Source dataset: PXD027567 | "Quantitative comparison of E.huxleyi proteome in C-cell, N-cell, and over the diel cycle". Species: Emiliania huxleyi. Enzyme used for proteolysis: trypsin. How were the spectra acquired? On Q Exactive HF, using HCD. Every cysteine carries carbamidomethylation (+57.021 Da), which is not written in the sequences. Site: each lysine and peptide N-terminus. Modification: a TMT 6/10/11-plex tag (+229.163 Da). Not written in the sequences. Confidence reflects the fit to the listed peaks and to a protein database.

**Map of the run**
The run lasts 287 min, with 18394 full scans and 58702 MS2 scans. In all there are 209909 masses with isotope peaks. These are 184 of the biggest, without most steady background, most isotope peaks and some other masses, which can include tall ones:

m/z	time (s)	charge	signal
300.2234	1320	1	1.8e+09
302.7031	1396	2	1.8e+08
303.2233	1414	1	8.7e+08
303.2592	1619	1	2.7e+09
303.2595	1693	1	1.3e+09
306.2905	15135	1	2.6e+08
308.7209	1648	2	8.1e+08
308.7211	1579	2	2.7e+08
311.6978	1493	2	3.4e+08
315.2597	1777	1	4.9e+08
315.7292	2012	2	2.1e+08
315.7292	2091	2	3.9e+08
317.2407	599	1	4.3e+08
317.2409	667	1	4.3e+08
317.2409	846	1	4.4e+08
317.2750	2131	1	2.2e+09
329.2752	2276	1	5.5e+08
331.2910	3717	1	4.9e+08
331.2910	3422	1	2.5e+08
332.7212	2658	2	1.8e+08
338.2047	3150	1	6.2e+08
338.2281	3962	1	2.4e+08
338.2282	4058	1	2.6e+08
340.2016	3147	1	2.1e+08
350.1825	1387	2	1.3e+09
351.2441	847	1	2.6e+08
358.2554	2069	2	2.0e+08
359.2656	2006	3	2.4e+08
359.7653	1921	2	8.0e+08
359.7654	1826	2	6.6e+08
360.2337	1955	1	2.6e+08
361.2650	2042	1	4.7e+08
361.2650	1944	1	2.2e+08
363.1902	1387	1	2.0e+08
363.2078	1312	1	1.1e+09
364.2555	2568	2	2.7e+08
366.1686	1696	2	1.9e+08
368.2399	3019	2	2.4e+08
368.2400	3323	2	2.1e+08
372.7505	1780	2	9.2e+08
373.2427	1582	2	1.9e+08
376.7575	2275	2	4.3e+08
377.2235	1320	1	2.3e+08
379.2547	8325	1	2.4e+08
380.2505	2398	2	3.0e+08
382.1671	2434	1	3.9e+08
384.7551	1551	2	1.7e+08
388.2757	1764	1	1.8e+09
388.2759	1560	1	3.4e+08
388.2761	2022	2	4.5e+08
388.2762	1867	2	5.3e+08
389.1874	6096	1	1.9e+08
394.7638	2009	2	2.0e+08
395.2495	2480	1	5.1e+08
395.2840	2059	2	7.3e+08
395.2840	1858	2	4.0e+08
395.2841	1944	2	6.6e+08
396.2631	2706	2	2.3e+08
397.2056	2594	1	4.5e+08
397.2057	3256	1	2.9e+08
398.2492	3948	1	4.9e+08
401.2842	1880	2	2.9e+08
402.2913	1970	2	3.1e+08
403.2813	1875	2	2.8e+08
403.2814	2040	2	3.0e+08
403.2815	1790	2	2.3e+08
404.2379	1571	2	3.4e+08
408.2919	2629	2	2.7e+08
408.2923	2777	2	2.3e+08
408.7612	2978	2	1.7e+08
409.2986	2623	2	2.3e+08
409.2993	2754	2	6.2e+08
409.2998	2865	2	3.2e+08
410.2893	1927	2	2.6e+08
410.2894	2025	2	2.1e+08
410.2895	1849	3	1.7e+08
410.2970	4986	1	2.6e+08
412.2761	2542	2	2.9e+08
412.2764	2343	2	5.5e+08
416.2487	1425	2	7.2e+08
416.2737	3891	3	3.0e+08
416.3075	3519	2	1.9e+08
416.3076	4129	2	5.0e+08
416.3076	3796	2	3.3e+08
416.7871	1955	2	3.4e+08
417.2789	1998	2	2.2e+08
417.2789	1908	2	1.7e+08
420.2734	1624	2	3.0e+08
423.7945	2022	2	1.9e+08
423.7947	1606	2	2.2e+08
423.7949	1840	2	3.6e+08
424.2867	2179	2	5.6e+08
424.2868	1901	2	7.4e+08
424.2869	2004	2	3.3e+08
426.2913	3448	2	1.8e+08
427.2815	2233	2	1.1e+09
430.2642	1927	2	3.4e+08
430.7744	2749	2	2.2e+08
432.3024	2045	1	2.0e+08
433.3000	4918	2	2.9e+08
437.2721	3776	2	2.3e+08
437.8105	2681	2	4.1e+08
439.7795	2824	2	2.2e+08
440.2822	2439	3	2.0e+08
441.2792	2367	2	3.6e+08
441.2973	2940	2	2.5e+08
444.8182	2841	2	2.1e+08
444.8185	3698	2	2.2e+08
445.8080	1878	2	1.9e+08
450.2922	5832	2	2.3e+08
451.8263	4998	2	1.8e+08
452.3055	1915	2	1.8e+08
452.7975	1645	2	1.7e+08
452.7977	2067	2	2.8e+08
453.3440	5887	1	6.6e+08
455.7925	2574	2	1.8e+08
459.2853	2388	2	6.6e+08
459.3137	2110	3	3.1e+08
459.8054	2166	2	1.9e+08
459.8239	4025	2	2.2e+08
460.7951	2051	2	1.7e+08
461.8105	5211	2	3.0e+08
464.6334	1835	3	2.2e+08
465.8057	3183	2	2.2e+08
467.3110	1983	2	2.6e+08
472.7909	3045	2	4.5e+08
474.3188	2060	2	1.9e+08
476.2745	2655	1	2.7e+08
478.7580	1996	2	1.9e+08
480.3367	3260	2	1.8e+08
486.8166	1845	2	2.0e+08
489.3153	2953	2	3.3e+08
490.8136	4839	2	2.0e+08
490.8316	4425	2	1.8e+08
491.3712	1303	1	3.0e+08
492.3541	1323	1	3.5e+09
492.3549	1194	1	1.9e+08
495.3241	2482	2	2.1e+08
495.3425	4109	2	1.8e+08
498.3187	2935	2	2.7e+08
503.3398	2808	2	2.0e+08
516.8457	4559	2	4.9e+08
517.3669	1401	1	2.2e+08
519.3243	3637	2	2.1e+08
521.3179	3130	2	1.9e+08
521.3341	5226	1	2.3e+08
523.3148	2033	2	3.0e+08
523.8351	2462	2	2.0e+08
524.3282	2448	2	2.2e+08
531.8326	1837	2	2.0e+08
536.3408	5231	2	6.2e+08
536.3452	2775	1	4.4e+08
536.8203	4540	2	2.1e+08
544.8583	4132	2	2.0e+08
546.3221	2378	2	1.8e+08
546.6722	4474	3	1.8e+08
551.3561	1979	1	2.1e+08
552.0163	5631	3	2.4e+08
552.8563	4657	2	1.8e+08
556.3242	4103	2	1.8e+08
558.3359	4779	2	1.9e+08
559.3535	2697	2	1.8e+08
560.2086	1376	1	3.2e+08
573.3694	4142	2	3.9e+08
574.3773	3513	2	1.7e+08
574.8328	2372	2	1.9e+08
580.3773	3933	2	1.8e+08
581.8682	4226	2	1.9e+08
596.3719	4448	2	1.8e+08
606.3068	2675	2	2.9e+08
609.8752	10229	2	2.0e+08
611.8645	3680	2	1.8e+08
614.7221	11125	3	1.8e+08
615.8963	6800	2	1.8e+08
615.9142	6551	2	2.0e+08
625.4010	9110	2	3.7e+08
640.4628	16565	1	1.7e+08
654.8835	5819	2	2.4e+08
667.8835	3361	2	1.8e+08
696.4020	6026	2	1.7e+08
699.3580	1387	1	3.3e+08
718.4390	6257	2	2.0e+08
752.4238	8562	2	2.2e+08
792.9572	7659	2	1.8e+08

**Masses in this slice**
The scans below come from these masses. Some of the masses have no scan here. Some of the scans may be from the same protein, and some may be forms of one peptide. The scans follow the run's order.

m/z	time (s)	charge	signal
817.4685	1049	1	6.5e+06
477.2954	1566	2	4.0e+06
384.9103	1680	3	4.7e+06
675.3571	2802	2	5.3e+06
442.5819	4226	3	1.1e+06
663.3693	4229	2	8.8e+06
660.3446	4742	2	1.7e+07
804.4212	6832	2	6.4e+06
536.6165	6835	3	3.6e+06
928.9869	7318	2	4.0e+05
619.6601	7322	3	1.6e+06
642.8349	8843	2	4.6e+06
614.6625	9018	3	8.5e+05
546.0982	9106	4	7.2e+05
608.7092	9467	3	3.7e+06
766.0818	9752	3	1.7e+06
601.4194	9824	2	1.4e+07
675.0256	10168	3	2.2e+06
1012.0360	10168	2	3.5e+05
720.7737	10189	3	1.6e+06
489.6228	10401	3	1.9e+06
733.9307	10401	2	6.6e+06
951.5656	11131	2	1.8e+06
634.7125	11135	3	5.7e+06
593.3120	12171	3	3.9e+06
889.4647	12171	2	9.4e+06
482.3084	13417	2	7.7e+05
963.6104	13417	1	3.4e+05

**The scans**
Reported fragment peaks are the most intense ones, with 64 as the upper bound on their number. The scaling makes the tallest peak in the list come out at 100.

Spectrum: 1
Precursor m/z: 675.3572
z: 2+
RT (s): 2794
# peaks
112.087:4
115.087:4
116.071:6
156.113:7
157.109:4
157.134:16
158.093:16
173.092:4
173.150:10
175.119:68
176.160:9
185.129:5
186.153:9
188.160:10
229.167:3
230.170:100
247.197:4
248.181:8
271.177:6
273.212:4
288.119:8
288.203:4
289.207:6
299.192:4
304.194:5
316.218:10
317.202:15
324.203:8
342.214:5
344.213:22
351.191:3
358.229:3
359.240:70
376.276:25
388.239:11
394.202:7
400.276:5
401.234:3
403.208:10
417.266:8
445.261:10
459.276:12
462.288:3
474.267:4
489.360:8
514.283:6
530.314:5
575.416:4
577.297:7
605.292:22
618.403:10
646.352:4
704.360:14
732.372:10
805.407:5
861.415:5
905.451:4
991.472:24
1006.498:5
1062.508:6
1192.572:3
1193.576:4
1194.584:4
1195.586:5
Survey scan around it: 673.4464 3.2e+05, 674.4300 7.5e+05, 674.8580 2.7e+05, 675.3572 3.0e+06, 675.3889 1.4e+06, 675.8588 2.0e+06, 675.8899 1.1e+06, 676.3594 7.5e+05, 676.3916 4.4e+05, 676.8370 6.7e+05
Putative IDs:
* NTCVTADAIR, probability 99%
From: Uncharacterized protein (EMIHUDRAFT_243741, R1E6A7)
Explained peaks:
* 112.087 = R-NH3 immonium
* 157.109 = y1-H2O+
* 157.134 = internal AI-CO
* 158.093 = y1-NH3+
* 173.092 = internal TA
* 175.119 = y1+
* 185.129 = internal AI
* 230.170 = cleaved tag
* 271.177 = y2-NH3+
* 288.119 = internal TAD
* 288.203 = y2+
* 316.218 = a1+
* 342.214 = y3-NH3+
* 344.213 = b1+
* 359.240 = y3+
* 417.266 = a2+
* 445.261 = b2+
* 474.267 = y4+
* 577.297 = a3+
* 605.292 = b3+
* 646.352 = y6+
* 704.360 = b4+
* 805.407 = b5+
* 905.451 = y8+
* 991.472 = b7+
* 1006.498 = y9+
* 1062.508 = b8+
Apparently also in the isolation window: SAAASDELK/2 at m/z 675.39, with y1+ 376.276, b2+ 388.239, b3+ 459.276, y2+ 489.360, b4+ 530.314, y3+ 618.403, b6+ 732.372, b7+ 861.415

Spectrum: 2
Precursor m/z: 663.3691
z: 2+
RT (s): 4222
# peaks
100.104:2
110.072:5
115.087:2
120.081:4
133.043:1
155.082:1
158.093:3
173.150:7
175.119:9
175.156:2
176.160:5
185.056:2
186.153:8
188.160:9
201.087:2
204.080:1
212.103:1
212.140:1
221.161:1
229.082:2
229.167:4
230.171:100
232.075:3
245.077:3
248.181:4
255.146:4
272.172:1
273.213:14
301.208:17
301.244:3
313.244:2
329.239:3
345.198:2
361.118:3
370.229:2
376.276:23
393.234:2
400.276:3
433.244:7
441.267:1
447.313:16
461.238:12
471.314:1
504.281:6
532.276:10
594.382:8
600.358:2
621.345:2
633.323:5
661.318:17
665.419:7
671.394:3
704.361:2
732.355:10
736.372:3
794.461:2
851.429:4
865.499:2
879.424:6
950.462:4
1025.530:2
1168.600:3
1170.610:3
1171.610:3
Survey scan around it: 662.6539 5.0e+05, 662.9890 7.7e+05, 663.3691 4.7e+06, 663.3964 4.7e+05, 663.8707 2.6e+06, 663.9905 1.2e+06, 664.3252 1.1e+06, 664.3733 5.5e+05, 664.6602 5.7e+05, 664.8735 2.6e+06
Putative IDs:
* ACAEAFAK, probability 99%
From: Glycerol-3-phosphate dehydrogenase [NAD(+)] (EHUX00137_LOCUS27917, A0A6V2T3N7)
Explained peaks:
* 120.081 = F immonium
* 133.043 = C(cam) immonium
* 201.087 = internal AE
* 204.080 = internal CA-CO
* 230.171 = cleaved tag
* 232.075 = internal CA
* 273.213 = a1+
* 301.208 = b1+
* 361.118 = internal CAE
* 376.276 = y1+
* 433.244 = a2+
* 447.313 = y2+
* 461.238 = b2+
* 504.281 = a3+
* 532.276 = b3+
* 594.382 = y3+
* 633.323 = a4+
* 661.318 = b4+
* 665.419 = y4+
* 704.361 = a5+
* 732.355 = b5+
* 794.461 = y5+
* 851.429 = a6+
* 865.499 = y6+
* 879.424 = b6+
* 950.462 = b7+
* 1025.530 = y7+

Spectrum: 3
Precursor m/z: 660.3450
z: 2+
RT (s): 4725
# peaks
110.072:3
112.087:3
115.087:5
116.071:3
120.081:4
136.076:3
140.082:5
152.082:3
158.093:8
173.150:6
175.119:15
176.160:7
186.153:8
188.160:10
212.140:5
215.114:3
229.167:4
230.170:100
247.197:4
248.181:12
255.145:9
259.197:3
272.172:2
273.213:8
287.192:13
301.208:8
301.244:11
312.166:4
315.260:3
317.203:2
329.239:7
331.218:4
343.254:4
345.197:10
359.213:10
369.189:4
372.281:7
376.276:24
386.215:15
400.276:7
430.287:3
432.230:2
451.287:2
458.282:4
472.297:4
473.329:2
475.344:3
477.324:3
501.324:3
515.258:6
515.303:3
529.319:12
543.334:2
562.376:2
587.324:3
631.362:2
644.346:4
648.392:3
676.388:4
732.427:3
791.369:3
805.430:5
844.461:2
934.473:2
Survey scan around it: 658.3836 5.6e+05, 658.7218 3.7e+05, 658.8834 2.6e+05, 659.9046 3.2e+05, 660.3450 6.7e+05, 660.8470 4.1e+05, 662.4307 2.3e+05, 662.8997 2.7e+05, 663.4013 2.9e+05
Putative IDs:
* GIEFEEGGPR, probability 99%
From: Glycerol-3-phosphate dehydrogenase [NAD(+)] (EHUX00137_LOCUS27917, A0A6V2T3N7)
Explained peaks:
* 112.087 = R-NH3 immonium
* 120.081 = F immonium
* 158.093 = y1-NH3+
* 175.119 = y1+
* 230.170 = cleaved tag
* 255.145 = y2-NH3+
* 259.197 = a1+
* 272.172 = y2+
* 287.192 = b1+
* 312.166 = y3-NH3+
* 369.189 = y4-NH3+
* 372.281 = a2+
* 386.215 = y4+
* 400.276 = b2+
* 501.324 = a3+
* 515.258 = y5+
* 529.319 = b3+
* 648.392 = a4+
* 676.388 = b4+
* 791.369 = y7+
* 805.430 = b5+
* 934.473 = b6+

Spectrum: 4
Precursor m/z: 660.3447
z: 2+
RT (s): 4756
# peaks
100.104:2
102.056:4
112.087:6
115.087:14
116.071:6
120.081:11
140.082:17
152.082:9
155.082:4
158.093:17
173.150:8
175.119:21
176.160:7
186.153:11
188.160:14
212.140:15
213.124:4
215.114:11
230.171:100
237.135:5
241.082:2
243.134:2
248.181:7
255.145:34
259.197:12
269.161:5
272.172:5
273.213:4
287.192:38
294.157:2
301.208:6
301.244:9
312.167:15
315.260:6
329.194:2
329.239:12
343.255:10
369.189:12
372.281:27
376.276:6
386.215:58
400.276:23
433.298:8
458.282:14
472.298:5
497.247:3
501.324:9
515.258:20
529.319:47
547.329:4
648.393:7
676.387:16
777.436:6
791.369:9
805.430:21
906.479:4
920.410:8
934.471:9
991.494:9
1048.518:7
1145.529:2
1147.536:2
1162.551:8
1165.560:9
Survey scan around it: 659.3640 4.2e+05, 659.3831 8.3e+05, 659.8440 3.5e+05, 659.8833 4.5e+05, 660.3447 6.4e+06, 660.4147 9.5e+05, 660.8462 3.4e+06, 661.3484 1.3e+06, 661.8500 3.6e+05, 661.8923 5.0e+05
The same precursor as scan 3. Shared peaks include scan 3's b4+, b5+, b6+, y1+, y2+, y4+, y5+ and y7+.
Putative IDs:
* GIEFEEGGPR, probability 99%
From: Glycerol-3-phosphate dehydrogenase [NAD(+)] (EHUX00137_LOCUS27917, A0A6V2T3N7)
Explained peaks:
* 102.056 = E immonium
* 112.087 = R-NH3 immonium
* 120.081 = F immonium
* 155.082 = internal GP
* 158.093 = y1-NH3+
* 175.119 = y1+
* 230.171 = cleaved tag
* 243.134 = internal IE
* 255.145 = y2-NH3+
* 259.197 = a1+
* 272.172 = y2+
* 287.192 = b1+
* 312.167 = y3-NH3+
* 329.194 = y3+
* 369.189 = y4-NH3+
* 372.281 = a2+
* 386.215 = y4+
* 400.276 = b2+
* 497.247 = y5-H2O+
* 501.324 = a3+
* 515.258 = y5+
* 529.319 = b3+
* 648.393 = a4+
* 676.387 = b4+
* 777.436 = a5+
* 791.369 = y7+
* 805.430 = b5+
* 906.479 = a6+
* 920.410 = y8+
* 934.471 = b6+
* 991.494 = b7+
* 1048.518 = b8+

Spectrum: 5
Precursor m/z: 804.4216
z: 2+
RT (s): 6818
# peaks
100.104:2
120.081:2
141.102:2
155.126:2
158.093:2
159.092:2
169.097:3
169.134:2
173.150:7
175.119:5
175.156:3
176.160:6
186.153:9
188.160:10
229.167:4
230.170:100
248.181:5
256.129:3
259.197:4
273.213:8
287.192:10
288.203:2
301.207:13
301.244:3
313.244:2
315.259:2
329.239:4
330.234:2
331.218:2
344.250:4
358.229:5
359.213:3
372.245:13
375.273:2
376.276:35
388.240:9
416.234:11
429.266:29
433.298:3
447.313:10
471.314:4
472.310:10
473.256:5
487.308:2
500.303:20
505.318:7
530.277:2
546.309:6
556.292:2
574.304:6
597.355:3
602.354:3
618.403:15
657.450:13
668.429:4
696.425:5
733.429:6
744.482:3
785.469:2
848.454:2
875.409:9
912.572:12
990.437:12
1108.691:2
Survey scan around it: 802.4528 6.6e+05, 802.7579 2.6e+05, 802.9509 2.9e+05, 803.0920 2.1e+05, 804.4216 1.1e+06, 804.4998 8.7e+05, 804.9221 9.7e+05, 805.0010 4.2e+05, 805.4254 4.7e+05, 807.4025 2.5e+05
Putative IDs:
* GEGTWDDIEK, probability 99%
From: Glycerol-3-phosphate dehydrogenase [NAD(+)] (EHUX00137_LOCUS27917, A0A6V2T3N7)
Explained peaks:
* 159.092 = W immonium
* 230.170 = cleaved tag
* 259.197 = a1+
* 287.192 = b1+
* 376.276 = y1+
* 388.240 = a2+
* 416.234 = b2+
* 473.256 = b3+
* 487.308 = y2-H2O+
* 505.318 = y2+
* 546.309 = a4+
* 556.292 = b4-H2O+
* 574.304 = b4+
* 618.403 = y3+
* 733.429 = y4+
* 848.454 = y5+
* 875.409 = b6+
* 990.437 = b7+
Apparently also in the isolation window: AAGAPVPASPLAK/2 at m/z 804.50, with b2+ 372.245, b3+ 429.266, y2+ 447.313, b4+ 500.303, b5+ 597.355, y4+ 657.450, b6+ 696.425, y5+ 744.482, y7+ 912.572, y9+ 1108.691

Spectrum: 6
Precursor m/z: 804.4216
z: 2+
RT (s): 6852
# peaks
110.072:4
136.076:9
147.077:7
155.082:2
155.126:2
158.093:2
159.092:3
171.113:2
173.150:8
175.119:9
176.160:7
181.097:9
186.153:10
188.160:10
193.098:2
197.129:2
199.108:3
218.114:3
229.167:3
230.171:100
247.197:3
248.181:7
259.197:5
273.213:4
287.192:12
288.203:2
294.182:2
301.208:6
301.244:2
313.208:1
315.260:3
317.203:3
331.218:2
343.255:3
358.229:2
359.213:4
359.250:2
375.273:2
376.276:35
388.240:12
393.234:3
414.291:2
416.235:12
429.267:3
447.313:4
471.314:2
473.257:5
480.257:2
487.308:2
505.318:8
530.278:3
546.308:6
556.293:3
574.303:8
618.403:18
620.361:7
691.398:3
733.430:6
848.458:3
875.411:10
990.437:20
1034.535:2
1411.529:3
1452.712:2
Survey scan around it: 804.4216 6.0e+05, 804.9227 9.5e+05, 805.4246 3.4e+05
The same precursor as scan 5. Shared peaks include that scan's b4+, b6+, b7+, y1+, y2+, y3+, y4+ and y5+.
Putative IDs:
* GEGTWDDIEK, probability 99%
From: Glycerol-3-phosphate dehydrogenase [NAD(+)] (EHUX00137_LOCUS27917, A0A6V2T3N7)
Explained peaks:
* 159.092 = W immonium
* 230.171 = cleaved tag
* 259.197 = a1+
* 287.192 = b1+
* 359.250 = y1-NH3+
* 376.276 = y1+
* 388.240 = a2+
* 416.235 = b2+
* 473.257 = b3+
* 487.308 = y2-H2O+
* 505.318 = y2+
* 546.308 = a4+
* 556.293 = b4-H2O+
* 574.303 = b4+
* 618.403 = y3+
* 733.430 = y4+
* 848.458 = y5+
* 875.411 = b6+
* 990.437 = b7+
* 1034.535 = y6+

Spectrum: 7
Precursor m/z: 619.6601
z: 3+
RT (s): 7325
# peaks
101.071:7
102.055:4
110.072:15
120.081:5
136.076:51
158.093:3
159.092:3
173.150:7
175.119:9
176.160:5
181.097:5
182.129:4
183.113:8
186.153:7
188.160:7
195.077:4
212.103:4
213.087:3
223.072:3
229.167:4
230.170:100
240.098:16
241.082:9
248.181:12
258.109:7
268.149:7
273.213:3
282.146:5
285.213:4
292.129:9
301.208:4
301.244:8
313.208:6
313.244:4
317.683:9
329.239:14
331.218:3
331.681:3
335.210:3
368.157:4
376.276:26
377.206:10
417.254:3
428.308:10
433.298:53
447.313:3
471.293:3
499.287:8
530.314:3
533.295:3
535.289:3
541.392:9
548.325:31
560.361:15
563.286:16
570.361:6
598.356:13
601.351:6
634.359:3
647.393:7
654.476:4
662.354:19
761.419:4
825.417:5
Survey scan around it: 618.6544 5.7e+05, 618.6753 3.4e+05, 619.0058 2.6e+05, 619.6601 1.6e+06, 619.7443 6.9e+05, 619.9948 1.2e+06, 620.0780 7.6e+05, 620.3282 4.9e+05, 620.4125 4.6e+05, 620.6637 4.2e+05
Putative IDs:
* M(+15.99)WVYQEQVDGK, probability 99%
From: Glycerol-3-phosphate dehydrogenase [NAD(+)] (EHUX00137_LOCUS27917, A0A6V2T3N7)
Explained peaks:
* 101.071 = Q immonium
* 102.055 = E immonium
* 136.076 = Y immonium
* 159.092 = W immonium
* 230.170 = cleaved tag
* 376.276 = y1+
* 377.206 = b1+
* 433.298 = y2+
* 499.287 = b2-CH4SO+
* 530.314 = y3-H2O+
* 535.289 = a2+
* 548.325 = y3+
* 563.286 = b2+
* 598.356 = b3-CH4SO+
* 634.359 = a3+
* 647.393 = y4+
* 662.354 = b3+
* 761.419 = b4-CH4SO+
* 825.417 = b4+

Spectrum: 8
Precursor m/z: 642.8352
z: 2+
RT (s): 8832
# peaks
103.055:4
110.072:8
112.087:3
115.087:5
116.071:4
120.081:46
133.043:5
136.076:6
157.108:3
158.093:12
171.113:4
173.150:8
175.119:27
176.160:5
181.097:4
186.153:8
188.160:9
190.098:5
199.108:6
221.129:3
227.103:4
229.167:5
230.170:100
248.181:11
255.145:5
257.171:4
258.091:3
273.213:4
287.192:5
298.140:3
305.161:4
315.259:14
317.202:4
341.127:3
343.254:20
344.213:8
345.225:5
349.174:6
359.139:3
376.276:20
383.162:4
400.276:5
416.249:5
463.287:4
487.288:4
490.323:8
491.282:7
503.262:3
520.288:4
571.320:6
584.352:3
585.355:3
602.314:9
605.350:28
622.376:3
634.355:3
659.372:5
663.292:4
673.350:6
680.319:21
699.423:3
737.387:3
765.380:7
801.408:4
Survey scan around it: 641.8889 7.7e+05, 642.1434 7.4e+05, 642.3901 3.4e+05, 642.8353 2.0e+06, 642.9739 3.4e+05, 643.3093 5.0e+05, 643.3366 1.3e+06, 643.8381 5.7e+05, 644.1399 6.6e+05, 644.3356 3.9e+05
Putative IDs:
* LFDCPTFR, probability 98%
From: Glycerol-3-phosphate dehydrogenase [NAD(+)] (EHUX00137_LOCUS27917, A0A6V2T3N7)
Explained peaks:
* 112.087 = R-NH3 immonium
* 120.081 = F immonium
* 133.043 = C(cam) immonium
* 157.108 = y1-H2O+
* 158.093 = y1-NH3+
* 175.119 = y1+
* 230.170 = cleaved tag
* 305.161 = y2-NH3+
* 315.259 = a1+
* 341.127 = internal CPT-H2O
* 343.254 = b1+
* 359.139 = internal CPT
* 490.323 = b2+
* 503.262 = y4-NH3+
* 520.288 = y4+
* 605.350 = b3+
* 663.292 = y5-NH3+
* 680.319 = y5+
* 737.387 = a4+
* 765.380 = b4+

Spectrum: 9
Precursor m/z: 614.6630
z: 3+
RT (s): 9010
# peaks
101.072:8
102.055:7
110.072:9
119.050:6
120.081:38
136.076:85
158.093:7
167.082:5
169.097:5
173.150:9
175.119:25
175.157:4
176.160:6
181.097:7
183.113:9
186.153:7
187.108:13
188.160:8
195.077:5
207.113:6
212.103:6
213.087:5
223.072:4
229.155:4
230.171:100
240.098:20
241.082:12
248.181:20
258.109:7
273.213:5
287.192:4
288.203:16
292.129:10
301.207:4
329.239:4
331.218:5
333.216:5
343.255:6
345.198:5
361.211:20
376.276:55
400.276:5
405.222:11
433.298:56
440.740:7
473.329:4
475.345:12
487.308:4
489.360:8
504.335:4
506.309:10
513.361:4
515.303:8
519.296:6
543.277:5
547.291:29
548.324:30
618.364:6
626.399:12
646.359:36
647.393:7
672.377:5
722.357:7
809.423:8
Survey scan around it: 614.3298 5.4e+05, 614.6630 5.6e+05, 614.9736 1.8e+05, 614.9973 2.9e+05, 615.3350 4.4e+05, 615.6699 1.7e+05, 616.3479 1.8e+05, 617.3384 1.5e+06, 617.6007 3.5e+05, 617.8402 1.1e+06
Putative IDs:
* MWVYQEQVDGK selected as M+1, probability 99%
From: Glycerol-3-phosphate dehydrogenase [NAD(+)] (EHUX00137_LOCUS27917, A0A6V2T3N7)
Explained peaks:
* 101.072 = Q immonium
* 102.055 = E immonium
* 136.076 = Y immonium
* 230.171 = cleaved tag
* 333.216 = a1+
* 361.211 = b1+
* 376.276 = y1+
* 433.298 = y2+
* 519.296 = a2+
* 547.291 = b2+
* 548.324 = y3+
* 618.364 = a3+
* 646.359 = b3+
* 647.393 = y4+
* 809.423 = b4+

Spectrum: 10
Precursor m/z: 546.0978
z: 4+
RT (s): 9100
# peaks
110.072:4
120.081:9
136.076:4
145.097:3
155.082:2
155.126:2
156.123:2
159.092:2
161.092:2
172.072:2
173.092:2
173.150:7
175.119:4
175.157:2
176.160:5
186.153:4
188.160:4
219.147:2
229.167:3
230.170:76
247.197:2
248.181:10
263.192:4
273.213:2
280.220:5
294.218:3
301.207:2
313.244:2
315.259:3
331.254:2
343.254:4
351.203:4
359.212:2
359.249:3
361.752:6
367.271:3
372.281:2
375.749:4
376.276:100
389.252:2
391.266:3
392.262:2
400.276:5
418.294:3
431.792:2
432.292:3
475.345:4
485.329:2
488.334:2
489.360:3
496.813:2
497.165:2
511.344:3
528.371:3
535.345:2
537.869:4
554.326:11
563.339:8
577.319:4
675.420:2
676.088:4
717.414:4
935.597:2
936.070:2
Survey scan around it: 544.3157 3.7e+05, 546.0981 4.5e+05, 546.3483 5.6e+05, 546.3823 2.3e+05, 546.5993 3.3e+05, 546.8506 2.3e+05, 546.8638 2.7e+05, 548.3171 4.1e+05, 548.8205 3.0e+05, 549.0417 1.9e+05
Putative IDs:
* KYLEDVLEKK, probability 99%
From: Uncharacterized protein (EMIHUDRAFT_243741, R1E6A7)
Explained peaks:
* 136.076 = Y immonium
* 230.170 = cleaved tag
* 294.218 = b1++
* 359.249 = y1-NH3+
* 367.271 = y2++
* 375.749 = b2++
* 376.276 = y1+
* 431.792 = y3++
* 432.292 = b3++
* 488.334 = y4++
* 496.813 = b4++
* 537.869 = y5++
* 554.326 = b5++

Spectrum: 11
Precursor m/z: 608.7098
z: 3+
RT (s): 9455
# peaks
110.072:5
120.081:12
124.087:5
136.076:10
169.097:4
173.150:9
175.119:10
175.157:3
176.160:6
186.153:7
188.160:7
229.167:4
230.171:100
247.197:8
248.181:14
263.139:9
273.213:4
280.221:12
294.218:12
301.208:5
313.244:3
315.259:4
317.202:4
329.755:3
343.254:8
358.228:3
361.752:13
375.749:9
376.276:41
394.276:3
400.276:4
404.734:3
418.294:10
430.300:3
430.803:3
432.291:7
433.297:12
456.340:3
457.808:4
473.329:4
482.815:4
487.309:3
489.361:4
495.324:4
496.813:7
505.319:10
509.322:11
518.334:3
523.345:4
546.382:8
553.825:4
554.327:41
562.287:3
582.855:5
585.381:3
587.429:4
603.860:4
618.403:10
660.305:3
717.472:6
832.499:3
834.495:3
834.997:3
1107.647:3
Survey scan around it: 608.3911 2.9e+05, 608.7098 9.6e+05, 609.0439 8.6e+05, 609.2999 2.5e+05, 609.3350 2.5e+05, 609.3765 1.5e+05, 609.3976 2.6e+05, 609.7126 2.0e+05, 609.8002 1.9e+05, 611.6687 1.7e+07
Compared with scan 10, this peptide measures about 357.25 Da lighter. Recurring here: scan 10's b1++, b2++, b3++, b4++, b5++ and y1+.
Putative IDs:
* KYLEDVLEK, probability 99%
From: Uncharacterized protein (EMIHUDRAFT_243741, R1E6A7)
Explained peaks:
* 136.076 = Y immonium
* 230.171 = cleaved tag
* 294.218 = b1++
* 375.749 = b2++
* 376.276 = y1+
* 432.291 = b3++
* 487.309 = y2-H2O+
* 496.813 = b4++
* 505.319 = y2+
* 554.327 = b5++
* 587.429 = b1+
* 603.860 = b6++
* 618.403 = y3+
* 717.472 = y4+
* 832.499 = y5+
* 1107.647 = b5+

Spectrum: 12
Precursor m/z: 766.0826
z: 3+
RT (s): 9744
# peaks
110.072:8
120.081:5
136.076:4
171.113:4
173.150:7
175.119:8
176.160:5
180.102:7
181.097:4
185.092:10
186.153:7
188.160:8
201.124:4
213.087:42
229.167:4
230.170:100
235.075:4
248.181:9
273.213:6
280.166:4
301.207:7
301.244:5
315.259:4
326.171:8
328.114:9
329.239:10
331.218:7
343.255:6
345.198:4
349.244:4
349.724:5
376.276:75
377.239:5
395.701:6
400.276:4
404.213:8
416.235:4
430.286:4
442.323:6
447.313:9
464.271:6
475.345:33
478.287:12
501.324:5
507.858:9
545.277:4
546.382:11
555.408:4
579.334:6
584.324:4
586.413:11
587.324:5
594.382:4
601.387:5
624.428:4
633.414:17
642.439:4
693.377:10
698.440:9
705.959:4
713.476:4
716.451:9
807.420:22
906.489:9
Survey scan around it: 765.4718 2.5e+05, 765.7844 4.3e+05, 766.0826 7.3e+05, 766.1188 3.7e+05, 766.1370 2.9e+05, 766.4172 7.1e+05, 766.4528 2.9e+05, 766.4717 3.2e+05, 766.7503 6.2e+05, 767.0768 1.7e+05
Putative IDs:
* TFTNNVVADPDIM(+15.99)SAVK, probability 99%
From: Glycerol-3-phosphate dehydrogenase [NAD(+)] (EHUX00137_LOCUS27917, A0A6V2T3N7)
Explained peaks:
* 120.081 = F immonium
* 230.170 = cleaved tag
* 326.171 = internal PDI
* 328.114 = internal DPD
* 331.218 = b1+
* 376.276 = y1+
* 475.345 = y2+
* 478.287 = b2+
* 546.382 = y3+
* 579.334 = b3+
* 633.414 = y4+
* 693.377 = b4+
* 716.451 = y5-CH4SO+
* 807.420 = b5+
* 906.489 = b6+

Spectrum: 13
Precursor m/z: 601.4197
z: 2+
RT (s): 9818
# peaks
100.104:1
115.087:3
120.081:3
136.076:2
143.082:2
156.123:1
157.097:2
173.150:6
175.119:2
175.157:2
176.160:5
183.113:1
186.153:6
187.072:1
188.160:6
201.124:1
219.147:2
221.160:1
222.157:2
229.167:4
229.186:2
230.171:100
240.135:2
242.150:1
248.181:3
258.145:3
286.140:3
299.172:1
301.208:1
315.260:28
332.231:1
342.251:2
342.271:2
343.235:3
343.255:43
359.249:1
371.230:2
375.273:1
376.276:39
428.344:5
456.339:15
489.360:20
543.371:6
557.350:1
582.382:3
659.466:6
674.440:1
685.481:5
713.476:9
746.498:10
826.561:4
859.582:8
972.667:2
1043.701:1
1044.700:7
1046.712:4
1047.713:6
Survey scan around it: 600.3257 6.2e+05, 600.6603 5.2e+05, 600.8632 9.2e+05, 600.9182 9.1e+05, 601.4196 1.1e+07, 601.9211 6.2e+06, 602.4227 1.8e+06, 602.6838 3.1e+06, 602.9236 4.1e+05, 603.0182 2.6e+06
Putative IDs:
* LISGIIK, probability 90%
From: Glycerol-3-phosphate dehydrogenase [NAD(+)] (EHUX00137_LOCUS27917, A0A6V2T3N7)
Explained peaks:
* 183.113 = internal IS-H2O
* 201.124 = internal IS
* 230.171 = cleaved tag
* 240.135 = internal ISG-H2O
* 258.145 = internal ISG
* 315.260 = a1+
* 343.255 = b1+
* 359.249 = y1-NH3+
* 371.230 = internal ISGI
* 376.276 = y1+
* 428.344 = a2+
* 456.339 = b2+
* 489.360 = y2+
* 543.371 = b3+
* 582.382 = b4-H2O+
* 659.466 = y4+
* 685.481 = a5+
* 713.476 = b5+
* 746.498 = y5+
* 826.561 = b6+
* 859.582 = y6+

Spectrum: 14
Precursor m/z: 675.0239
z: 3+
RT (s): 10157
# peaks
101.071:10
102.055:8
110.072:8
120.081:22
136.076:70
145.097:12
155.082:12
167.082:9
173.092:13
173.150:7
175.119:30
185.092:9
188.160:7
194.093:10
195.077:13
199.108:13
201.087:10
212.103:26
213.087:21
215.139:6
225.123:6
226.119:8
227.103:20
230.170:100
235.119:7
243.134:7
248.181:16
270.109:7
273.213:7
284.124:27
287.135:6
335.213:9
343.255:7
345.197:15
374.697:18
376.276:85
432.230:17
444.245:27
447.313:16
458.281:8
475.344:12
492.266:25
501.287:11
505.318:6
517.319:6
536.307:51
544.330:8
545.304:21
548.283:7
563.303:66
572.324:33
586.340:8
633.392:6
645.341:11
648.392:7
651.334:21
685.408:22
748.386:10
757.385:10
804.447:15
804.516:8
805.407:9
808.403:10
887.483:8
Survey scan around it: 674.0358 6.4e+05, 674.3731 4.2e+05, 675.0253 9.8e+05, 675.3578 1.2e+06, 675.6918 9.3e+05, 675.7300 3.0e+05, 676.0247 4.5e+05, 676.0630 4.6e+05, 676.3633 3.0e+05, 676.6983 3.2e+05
Putative IDs:
* FDALQTAELGPDCK, probability 98%
From: Glycerol-3-phosphate dehydrogenase [NAD(+)] (EHUX00137_LOCUS27917, A0A6V2T3N7)
Explained peaks:
* 101.071 = Q immonium
* 102.055 = E immonium
* 120.081 = F immonium
* 230.170 = cleaved tag
* 270.109 = internal GPD
* 374.697 = y4++
* 376.276 = y1+
* 492.266 = b2+
* 536.307 = y2+
* 563.303 = b3+
* 651.334 = y3+
* 748.386 = y4+
* 804.447 = b5+
* 805.407 = y5+
* 887.483 = b6-H2O+

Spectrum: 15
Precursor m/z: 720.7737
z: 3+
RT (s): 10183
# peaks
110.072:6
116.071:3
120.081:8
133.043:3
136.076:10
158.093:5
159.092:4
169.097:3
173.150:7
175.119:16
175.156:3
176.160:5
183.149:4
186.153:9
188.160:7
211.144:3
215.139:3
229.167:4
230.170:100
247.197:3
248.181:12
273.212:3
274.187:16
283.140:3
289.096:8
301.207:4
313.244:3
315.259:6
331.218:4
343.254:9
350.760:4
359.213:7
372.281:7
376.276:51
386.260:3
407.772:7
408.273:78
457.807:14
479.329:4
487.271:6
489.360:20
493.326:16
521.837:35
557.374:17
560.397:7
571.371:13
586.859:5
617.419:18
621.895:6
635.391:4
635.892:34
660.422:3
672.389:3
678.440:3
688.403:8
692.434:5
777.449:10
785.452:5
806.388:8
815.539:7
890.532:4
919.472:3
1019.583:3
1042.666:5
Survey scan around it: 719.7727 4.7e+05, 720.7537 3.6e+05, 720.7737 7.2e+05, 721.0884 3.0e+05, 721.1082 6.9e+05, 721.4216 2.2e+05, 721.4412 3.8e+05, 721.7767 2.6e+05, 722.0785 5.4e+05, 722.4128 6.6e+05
Putative IDs:
* IKDVAGVELCGALK, probability 99%
From: Glycerol-3-phosphate dehydrogenase [NAD(+)] (EHUX00137_LOCUS27917, A0A6V2T3N7)
Explained peaks:
* 133.043 = C(cam) immonium
* 230.170 = cleaved tag
* 289.096 = internal CGA
* 315.259 = a1+
* 343.254 = b1+
* 350.760 = b2++
* 376.276 = y1+
* 408.273 = b3++
* 457.807 = b4++
* 489.360 = y2+
* 493.326 = b5++
* 521.837 = b6++
* 560.397 = y3+
* 571.371 = b7++
* 617.419 = y4+
* 635.892 = b8++
* 692.434 = b9++
* 777.449 = y5+
* 815.539 = b3+
* 890.532 = y6+
* 1019.583 = y7+
* 1042.666 = b6+
Apparently also in the isolation window: EQFGDLVKPIATEVR/3 at m/z 720.75, with y1+ 175.119, y2+ 274.187, b2+ 487.271, y6+ 688.403, y7+ 785.452, b5+ 806.388, b6+ 919.472

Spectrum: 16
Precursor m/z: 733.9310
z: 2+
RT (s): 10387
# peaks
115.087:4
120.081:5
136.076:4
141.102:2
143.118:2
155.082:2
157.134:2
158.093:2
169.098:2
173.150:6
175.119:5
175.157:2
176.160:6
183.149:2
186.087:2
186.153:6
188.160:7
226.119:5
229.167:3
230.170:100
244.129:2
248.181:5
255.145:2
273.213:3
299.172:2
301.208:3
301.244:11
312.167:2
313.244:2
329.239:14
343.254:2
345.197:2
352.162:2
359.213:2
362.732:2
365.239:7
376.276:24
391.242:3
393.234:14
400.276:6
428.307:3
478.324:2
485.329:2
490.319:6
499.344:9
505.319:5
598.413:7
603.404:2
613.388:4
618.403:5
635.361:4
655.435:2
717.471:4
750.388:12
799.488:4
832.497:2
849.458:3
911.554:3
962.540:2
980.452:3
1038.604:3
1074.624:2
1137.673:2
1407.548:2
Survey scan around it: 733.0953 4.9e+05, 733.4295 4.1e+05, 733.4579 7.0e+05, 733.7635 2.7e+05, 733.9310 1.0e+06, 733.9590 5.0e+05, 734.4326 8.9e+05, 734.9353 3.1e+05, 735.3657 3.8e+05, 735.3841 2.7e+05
Relative to scan 11, the neutral mass is about 357.26 Da lighter. The peaks in common include that scan's y1+, y2+, y3+, y4+ and y5+. Shifted by that mass: that scan's b5+ to 750.388 (b4+ here).
Putative IDs:
* YLEDVLEK, probability 99%
From: Uncharacterized protein (EMIHUDRAFT_243741, R1E6A7)
Explained peaks:
* 136.076 = Y immonium
* 230.170 = cleaved tag
* 365.239 = a1+
* 376.276 = y1+
* 393.234 = b1+
* 478.324 = a2+
* 505.319 = y2+
* 618.403 = y3+
* 635.361 = b3+
* 717.471 = y4+
* 750.388 = b4+
* 832.497 = y5+
* 849.458 = b5+
* 962.540 = b6+
* 1074.624 = y7+
Apparently also in the isolation window: VVGQLGQILGPR/2 at m/z 733.46, with y1+ 175.119, b2+ 428.307, b3+ 485.329, b4+ 613.388, b7+ 911.554, y10+ 1038.604, y11+ 1137.673

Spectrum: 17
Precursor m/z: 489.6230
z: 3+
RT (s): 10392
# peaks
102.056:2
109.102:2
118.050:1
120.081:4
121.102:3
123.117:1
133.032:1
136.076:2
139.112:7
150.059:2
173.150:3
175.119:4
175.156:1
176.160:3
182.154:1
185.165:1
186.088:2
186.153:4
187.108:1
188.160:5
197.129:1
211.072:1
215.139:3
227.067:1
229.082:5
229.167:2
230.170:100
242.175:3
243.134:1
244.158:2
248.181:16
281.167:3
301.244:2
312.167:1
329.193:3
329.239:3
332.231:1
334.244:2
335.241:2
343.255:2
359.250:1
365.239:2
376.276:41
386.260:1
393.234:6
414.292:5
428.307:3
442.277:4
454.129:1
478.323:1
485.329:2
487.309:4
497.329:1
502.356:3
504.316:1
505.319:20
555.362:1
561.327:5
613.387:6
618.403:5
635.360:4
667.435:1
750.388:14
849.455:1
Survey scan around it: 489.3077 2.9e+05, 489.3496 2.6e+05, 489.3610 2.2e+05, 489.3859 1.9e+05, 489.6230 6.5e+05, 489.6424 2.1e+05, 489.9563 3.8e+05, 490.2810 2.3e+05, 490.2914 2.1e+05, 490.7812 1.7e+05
The same neutral mass as scan 16, in a different charge state and at about the same time. Shared peaks include that scan's b1+, b3+, b4+, b5+, y1+, y2+ and y3+.
Putative IDs:
* YLEDVLEK, probability 99%
From: Uncharacterized protein (EMIHUDRAFT_243741, R1E6A7)
Explained peaks:
* 102.056 = E immonium
* 136.076 = Y immonium
* 230.170 = cleaved tag
* 244.158 = y2-H2O++
* 359.250 = y1-NH3+
* 365.239 = a1+
* 376.276 = y1+
* 393.234 = b1+
* 478.323 = a2+
* 487.309 = y2-H2O+
* 505.319 = y2+
* 618.403 = y3+
* 635.360 = b3+
* 750.388 = b4+
* 849.455 = b5+
Apparently also in the isolation window: VVGQLGQILGPR/3 at m/z 489.31, with y1+ 175.119, y3+ 329.193, b2+ 428.307, y4+ 442.277, b3+ 485.329, y5+ 555.362, b4+ 613.387

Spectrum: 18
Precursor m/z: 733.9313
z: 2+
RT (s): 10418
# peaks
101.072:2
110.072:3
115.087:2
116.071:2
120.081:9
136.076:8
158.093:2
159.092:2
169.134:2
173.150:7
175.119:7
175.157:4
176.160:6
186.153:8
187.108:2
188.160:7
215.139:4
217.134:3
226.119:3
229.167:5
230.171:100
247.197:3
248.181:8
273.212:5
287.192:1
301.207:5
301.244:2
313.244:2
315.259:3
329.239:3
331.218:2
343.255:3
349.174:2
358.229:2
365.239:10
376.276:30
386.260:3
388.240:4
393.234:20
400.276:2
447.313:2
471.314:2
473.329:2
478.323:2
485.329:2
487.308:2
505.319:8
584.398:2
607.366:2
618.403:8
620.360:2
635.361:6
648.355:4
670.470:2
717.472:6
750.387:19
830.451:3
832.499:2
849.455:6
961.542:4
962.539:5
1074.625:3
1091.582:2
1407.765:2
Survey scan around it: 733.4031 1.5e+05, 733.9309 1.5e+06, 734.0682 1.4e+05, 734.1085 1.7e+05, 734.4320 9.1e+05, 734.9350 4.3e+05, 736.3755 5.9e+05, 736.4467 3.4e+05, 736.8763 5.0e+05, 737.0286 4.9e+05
The same precursor as scan 16. Shared peaks include that scan's b5+, b6+, y1+, y2+, y3+, y4+, y5+ and y7+.
Putative IDs:
* YLEDVLEK, probability 99%
From: Uncharacterized protein (EMIHUDRAFT_243741, R1E6A7)
Explained peaks:
* 136.076 = Y immonium
* 230.171 = cleaved tag
* 365.239 = a1+
* 376.276 = y1+
* 393.234 = b1+
* 478.323 = a2+
* 487.308 = y2-H2O+
* 505.319 = y2+
* 607.366 = a3+
* 618.403 = y3+
* 635.361 = b3+
* 717.472 = y4+
* 750.387 = b4+
* 832.499 = y5+
* 849.455 = b5+
* 961.542 = y6+
* 962.539 = b6+
* 1074.625 = y7+
* 1091.582 = b7+

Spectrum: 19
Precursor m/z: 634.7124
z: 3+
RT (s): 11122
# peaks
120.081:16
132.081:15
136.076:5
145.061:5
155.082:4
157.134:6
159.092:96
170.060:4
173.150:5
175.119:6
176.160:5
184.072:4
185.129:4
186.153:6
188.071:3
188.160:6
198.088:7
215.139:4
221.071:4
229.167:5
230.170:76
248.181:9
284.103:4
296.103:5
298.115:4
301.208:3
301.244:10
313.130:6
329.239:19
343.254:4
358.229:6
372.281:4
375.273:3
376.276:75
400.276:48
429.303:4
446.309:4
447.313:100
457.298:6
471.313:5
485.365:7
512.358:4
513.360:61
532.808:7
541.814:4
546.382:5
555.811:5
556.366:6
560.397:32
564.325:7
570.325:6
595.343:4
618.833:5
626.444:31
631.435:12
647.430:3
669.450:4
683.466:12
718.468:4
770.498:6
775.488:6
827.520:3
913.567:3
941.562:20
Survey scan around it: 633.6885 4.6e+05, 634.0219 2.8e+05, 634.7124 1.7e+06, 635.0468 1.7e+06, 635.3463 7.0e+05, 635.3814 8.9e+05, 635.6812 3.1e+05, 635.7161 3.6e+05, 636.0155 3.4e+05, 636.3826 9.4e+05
Putative IDs:
* VAIIGSGNWGSAIAK, probability 99%
From: Glycerol-3-phosphate dehydrogenase [NAD(+)] (EHUX00137_LOCUS27917, A0A6V2T3N7)
Explained peaks:
* 145.061 = internal GS
* 157.134 = internal AI-CO
* 159.092 = W immonium
* 185.129 = internal AI
* 230.170 = cleaved tag
* 301.244 = a1+
* 329.239 = b1+
* 372.281 = a2+
* 376.276 = y1+
* 400.276 = b2+
* 429.303 = y2-H2O+
* 447.313 = y2+
* 485.365 = a3+
* 513.360 = b3+
* 560.397 = y3+
* 626.444 = b4+
* 631.435 = y4+
* 683.466 = b5+
* 718.468 = y5+
* 770.498 = b6+
* 775.488 = y6+
* 827.520 = b7+
* 913.567 = a8+
* 941.562 = b8+

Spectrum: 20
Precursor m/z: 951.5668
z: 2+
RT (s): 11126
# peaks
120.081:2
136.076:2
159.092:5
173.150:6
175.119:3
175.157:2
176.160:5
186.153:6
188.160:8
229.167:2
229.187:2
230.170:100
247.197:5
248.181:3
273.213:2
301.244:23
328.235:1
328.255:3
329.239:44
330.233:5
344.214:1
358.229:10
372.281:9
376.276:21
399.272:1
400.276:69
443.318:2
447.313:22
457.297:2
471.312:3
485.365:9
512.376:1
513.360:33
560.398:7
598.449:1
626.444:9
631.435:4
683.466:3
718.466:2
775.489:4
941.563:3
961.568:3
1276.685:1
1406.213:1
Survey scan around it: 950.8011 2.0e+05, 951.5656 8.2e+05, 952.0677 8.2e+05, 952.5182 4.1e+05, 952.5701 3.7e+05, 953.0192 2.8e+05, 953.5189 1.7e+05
Same neutral mass as scan 19, in a different charge state and at about the same time. The peaks in common include scan 19's b5+, b8+, y1+, y2+, y3+, y4+, y5+ and y6+.
Putative IDs:
* VAIIGSGNWGSAIAK, probability 99%
From: Glycerol-3-phosphate dehydrogenase [NAD(+)] (EHUX00137_LOCUS27917, A0A6V2T3N7)
Explained peaks:
* 159.092 = W immonium
* 230.170 = cleaved tag
* 301.244 = a1+
* 329.239 = b1+
* 372.281 = a2+
* 376.276 = y1+
* 400.276 = b2+
* 447.313 = y2+
* 485.365 = a3+
* 513.360 = b3+
* 560.398 = y3+
* 598.449 = a4+
* 626.444 = b4+
* 631.435 = y4+
* 683.466 = b5+
* 718.466 = y5+
* 775.489 = y6+
* 941.563 = b8+
* 961.568 = y7+
* 1276.685 = y11+

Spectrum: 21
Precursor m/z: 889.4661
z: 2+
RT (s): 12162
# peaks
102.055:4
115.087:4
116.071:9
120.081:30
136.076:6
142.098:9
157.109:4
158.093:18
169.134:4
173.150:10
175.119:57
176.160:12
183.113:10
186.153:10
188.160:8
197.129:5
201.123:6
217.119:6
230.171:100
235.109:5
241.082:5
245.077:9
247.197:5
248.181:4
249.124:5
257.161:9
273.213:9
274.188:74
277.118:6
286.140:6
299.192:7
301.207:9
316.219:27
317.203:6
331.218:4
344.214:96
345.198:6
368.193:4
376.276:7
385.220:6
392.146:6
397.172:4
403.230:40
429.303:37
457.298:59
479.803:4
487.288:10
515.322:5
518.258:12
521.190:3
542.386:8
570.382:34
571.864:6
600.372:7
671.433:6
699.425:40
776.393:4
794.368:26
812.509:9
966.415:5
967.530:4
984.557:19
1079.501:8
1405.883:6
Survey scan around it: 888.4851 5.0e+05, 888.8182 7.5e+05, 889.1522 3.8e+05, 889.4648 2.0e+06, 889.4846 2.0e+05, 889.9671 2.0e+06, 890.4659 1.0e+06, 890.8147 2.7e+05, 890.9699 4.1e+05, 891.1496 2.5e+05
Putative IDs:
* NLLELGDFEDEVR, probability 99%
From: Glycerol-3-phosphate dehydrogenase [NAD(+)] (EHUX00137_LOCUS27917, A0A6V2T3N7)
Explained peaks:
* 102.055 = E immonium
* 120.081 = F immonium
* 157.109 = y1-H2O+
* 158.093 = y1-NH3+
* 175.119 = y1+
* 230.171 = cleaved tag
* 245.077 = internal ED
* 249.124 = internal FE-CO
* 257.161 = y2-NH3+
* 274.188 = y2+
* 277.118 = internal FE
* 286.140 = internal LGD
* 316.219 = a1+
* 344.214 = b1+
* 385.220 = y3-H2O+
* 392.146 = internal DFE
* 403.230 = y3+
* 429.303 = a2+
* 457.298 = b2+
* 518.258 = y4+
* 521.190 = internal FEDE
* 542.386 = a3+
* 570.382 = b3+
* 671.433 = a4+
* 699.425 = b4+
* 794.368 = y6+
* 812.509 = b5+
* 966.415 = y8+
* 967.530 = b7-NH3+
* 984.557 = b7+
* 1079.501 = y9+

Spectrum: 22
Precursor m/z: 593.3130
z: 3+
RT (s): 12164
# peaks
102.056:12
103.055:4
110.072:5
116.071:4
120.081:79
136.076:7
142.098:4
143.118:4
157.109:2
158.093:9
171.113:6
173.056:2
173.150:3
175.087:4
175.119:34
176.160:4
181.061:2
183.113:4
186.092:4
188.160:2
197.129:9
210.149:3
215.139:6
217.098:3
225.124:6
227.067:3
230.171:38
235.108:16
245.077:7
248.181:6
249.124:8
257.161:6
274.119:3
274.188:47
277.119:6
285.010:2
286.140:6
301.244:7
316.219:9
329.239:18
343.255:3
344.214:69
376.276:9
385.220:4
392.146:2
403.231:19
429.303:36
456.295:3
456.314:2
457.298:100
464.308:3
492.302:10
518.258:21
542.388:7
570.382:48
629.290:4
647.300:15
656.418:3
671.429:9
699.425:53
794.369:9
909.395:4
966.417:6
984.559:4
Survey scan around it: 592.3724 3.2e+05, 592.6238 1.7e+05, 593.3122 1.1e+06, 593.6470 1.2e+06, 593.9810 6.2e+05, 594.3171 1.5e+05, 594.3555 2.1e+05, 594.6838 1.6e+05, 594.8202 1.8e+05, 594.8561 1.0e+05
The same neutral mass as scan 21, in a different charge state and at about the same time. Recurring here: that scan's b4+, b7+, y1+, y2+, y3+, y4+, y6+ and y8+.
Putative IDs:
* NLLELGDFEDEVR, probability 99%
From: Glycerol-3-phosphate dehydrogenase [NAD(+)] (EHUX00137_LOCUS27917, A0A6V2T3N7)
Explained peaks:
* 102.056 = E immonium
* 120.081 = F immonium
* 143.118 = internal LG-CO
* 157.109 = y1-H2O+
* 158.093 = y1-NH3+
* 171.113 = internal LG
* 173.056 = internal GD
* 175.119 = y1+
* 227.067 = internal ED-H2O
* 230.171 = cleaved tag
* 245.077 = internal ED
* 249.124 = internal FE-CO
* 257.161 = y2-NH3+
* 274.188 = y2+
* 277.119 = internal FE
* 286.140 = internal LGD
* 316.219 = a1+
* 344.214 = b1+
* 385.220 = y3-H2O+
* 392.146 = internal DFE
* 403.231 = y3+
* 429.303 = a2+
* 457.298 = b2+
* 518.258 = y4+
* 542.388 = a3+
* 570.382 = b3+
* 629.290 = y5-H2O+
* 647.300 = y5+
* 671.429 = a4+
* 699.425 = b4+
* 794.369 = y6+
* 909.395 = y7+
* 966.417 = y8+
* 984.559 = b7+

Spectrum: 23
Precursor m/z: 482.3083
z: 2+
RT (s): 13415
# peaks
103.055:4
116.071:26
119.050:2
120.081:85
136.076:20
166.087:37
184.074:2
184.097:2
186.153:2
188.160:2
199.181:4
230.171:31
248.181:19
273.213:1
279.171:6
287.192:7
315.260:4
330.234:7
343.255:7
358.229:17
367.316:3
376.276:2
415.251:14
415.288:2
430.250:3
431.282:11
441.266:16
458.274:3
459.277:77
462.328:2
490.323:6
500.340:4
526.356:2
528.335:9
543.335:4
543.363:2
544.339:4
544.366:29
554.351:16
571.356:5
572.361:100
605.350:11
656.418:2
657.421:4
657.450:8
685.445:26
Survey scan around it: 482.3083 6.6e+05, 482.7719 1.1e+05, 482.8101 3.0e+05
Putative IDs:
* GATLLIF, probability 98%
From: Glycerol-3-phosphate dehydrogenase [NAD(+)] (EHUX00137_LOCUS27917, A0A6V2T3N7)
Explained peaks:
* 120.081 = F immonium
* 166.087 = y1+
* 230.171 = cleaved tag
* 279.171 = y2+
* 287.192 = b1+
* 330.234 = a2+
* 358.229 = b2+
* 431.282 = a3+
* 441.266 = b3-H2O+
* 459.277 = b3+
* 544.366 = a4+
* 554.351 = b4-H2O+
* 572.361 = b4+
* 657.450 = a5+
* 685.445 = b5+

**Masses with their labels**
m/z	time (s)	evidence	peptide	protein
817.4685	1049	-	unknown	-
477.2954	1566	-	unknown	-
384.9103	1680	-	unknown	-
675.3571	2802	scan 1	NTCVTADAIR	Uncharacterized protein (R1E6A7)
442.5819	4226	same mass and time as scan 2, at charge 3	ACAEAFAK	Glycerol-3-phosphate dehydrogenase [NAD(+)] (A0A6V2T3N7)
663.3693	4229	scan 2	ACAEAFAK	Glycerol-3-phosphate dehydrogenase [NAD(+)] (A0A6V2T3N7)
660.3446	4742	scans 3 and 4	GIEFEEGGPR	Glycerol-3-phosphate dehydrogenase [NAD(+)] (A0A6V2T3N7)
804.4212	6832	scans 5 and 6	GEGTWDDIEK	Glycerol-3-phosphate dehydrogenase [NAD(+)] (A0A6V2T3N7)
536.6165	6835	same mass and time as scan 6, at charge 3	GEGTWDDIEK	Glycerol-3-phosphate dehydrogenase [NAD(+)] (A0A6V2T3N7)
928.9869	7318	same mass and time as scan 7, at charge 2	M(+15.99)WVYQEQVDGK	Glycerol-3-phosphate dehydrogenase [NAD(+)] (A0A6V2T3N7)
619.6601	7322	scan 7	M(+15.99)WVYQEQVDGK	Glycerol-3-phosphate dehydrogenase [NAD(+)] (A0A6V2T3N7)
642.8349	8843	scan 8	LFDCPTFR	Glycerol-3-phosphate dehydrogenase [NAD(+)] (A0A6V2T3N7)
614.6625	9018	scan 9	MWVYQEQVDGK selected as M+1	Glycerol-3-phosphate dehydrogenase [NAD(+)] (A0A6V2T3N7)
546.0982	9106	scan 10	KYLEDVLEKK	Uncharacterized protein (R1E6A7)
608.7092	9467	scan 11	KYLEDVLEK	Uncharacterized protein (R1E6A7)
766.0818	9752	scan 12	TFTNNVVADPDIM(+15.99)SAVK	Glycerol-3-phosphate dehydrogenase [NAD(+)] (A0A6V2T3N7)
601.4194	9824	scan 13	LISGIIK	Glycerol-3-phosphate dehydrogenase [NAD(+)] (A0A6V2T3N7)
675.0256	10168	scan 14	FDALQTAELGPDCK	Glycerol-3-phosphate dehydrogenase [NAD(+)] (A0A6V2T3N7)
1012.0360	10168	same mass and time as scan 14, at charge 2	FDALQTAELGPDCK	Glycerol-3-phosphate dehydrogenase [NAD(+)] (A0A6V2T3N7)
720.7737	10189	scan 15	IKDVAGVELCGALK	Glycerol-3-phosphate dehydrogenase [NAD(+)] (A0A6V2T3N7)
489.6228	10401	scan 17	YLEDVLEK	Uncharacterized protein (R1E6A7)
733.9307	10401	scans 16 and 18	YLEDVLEK	Uncharacterized protein (R1E6A7)
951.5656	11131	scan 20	VAIIGSGNWGSAIAK	Glycerol-3-phosphate dehydrogenase [NAD(+)] (A0A6V2T3N7)
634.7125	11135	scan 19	VAIIGSGNWGSAIAK	Glycerol-3-phosphate dehydrogenase [NAD(+)] (A0A6V2T3N7)
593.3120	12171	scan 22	NLLELGDFEDEVR	Glycerol-3-phosphate dehydrogenase [NAD(+)] (A0A6V2T3N7)
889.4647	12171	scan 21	NLLELGDFEDEVR	Glycerol-3-phosphate dehydrogenase [NAD(+)] (A0A6V2T3N7)
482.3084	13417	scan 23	GATLLIF	Glycerol-3-phosphate dehydrogenase [NAD(+)] (A0A6V2T3N7)
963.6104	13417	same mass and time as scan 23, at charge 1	GATLLIF	Glycerol-3-phosphate dehydrogenase [NAD(+)] (A0A6V2T3N7)

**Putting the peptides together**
- Scans 1, 10, 11, 16, 17 and 18: 4 peptides of Uncharacterized protein (EMIHUDRAFT_243741, R1E6A7). These scans cover residues 197-206 and 215-224 of its 225 residues.
- Scans 2, 3, 4, 5, 6, 7, 8, 9, 12, 13, 14, 15, 19, 20, 21, 22 and 23: 12 peptides of Glycerol-3-phosphate dehydrogenase [NAD(+)] (EHUX00137_LOCUS27917, A0A6V2T3N7). These scans cover residues 26-40, 45-68, 88-111, 120-133, 140-156, 200-207, 211-224 and 291-308 of its 360 residues.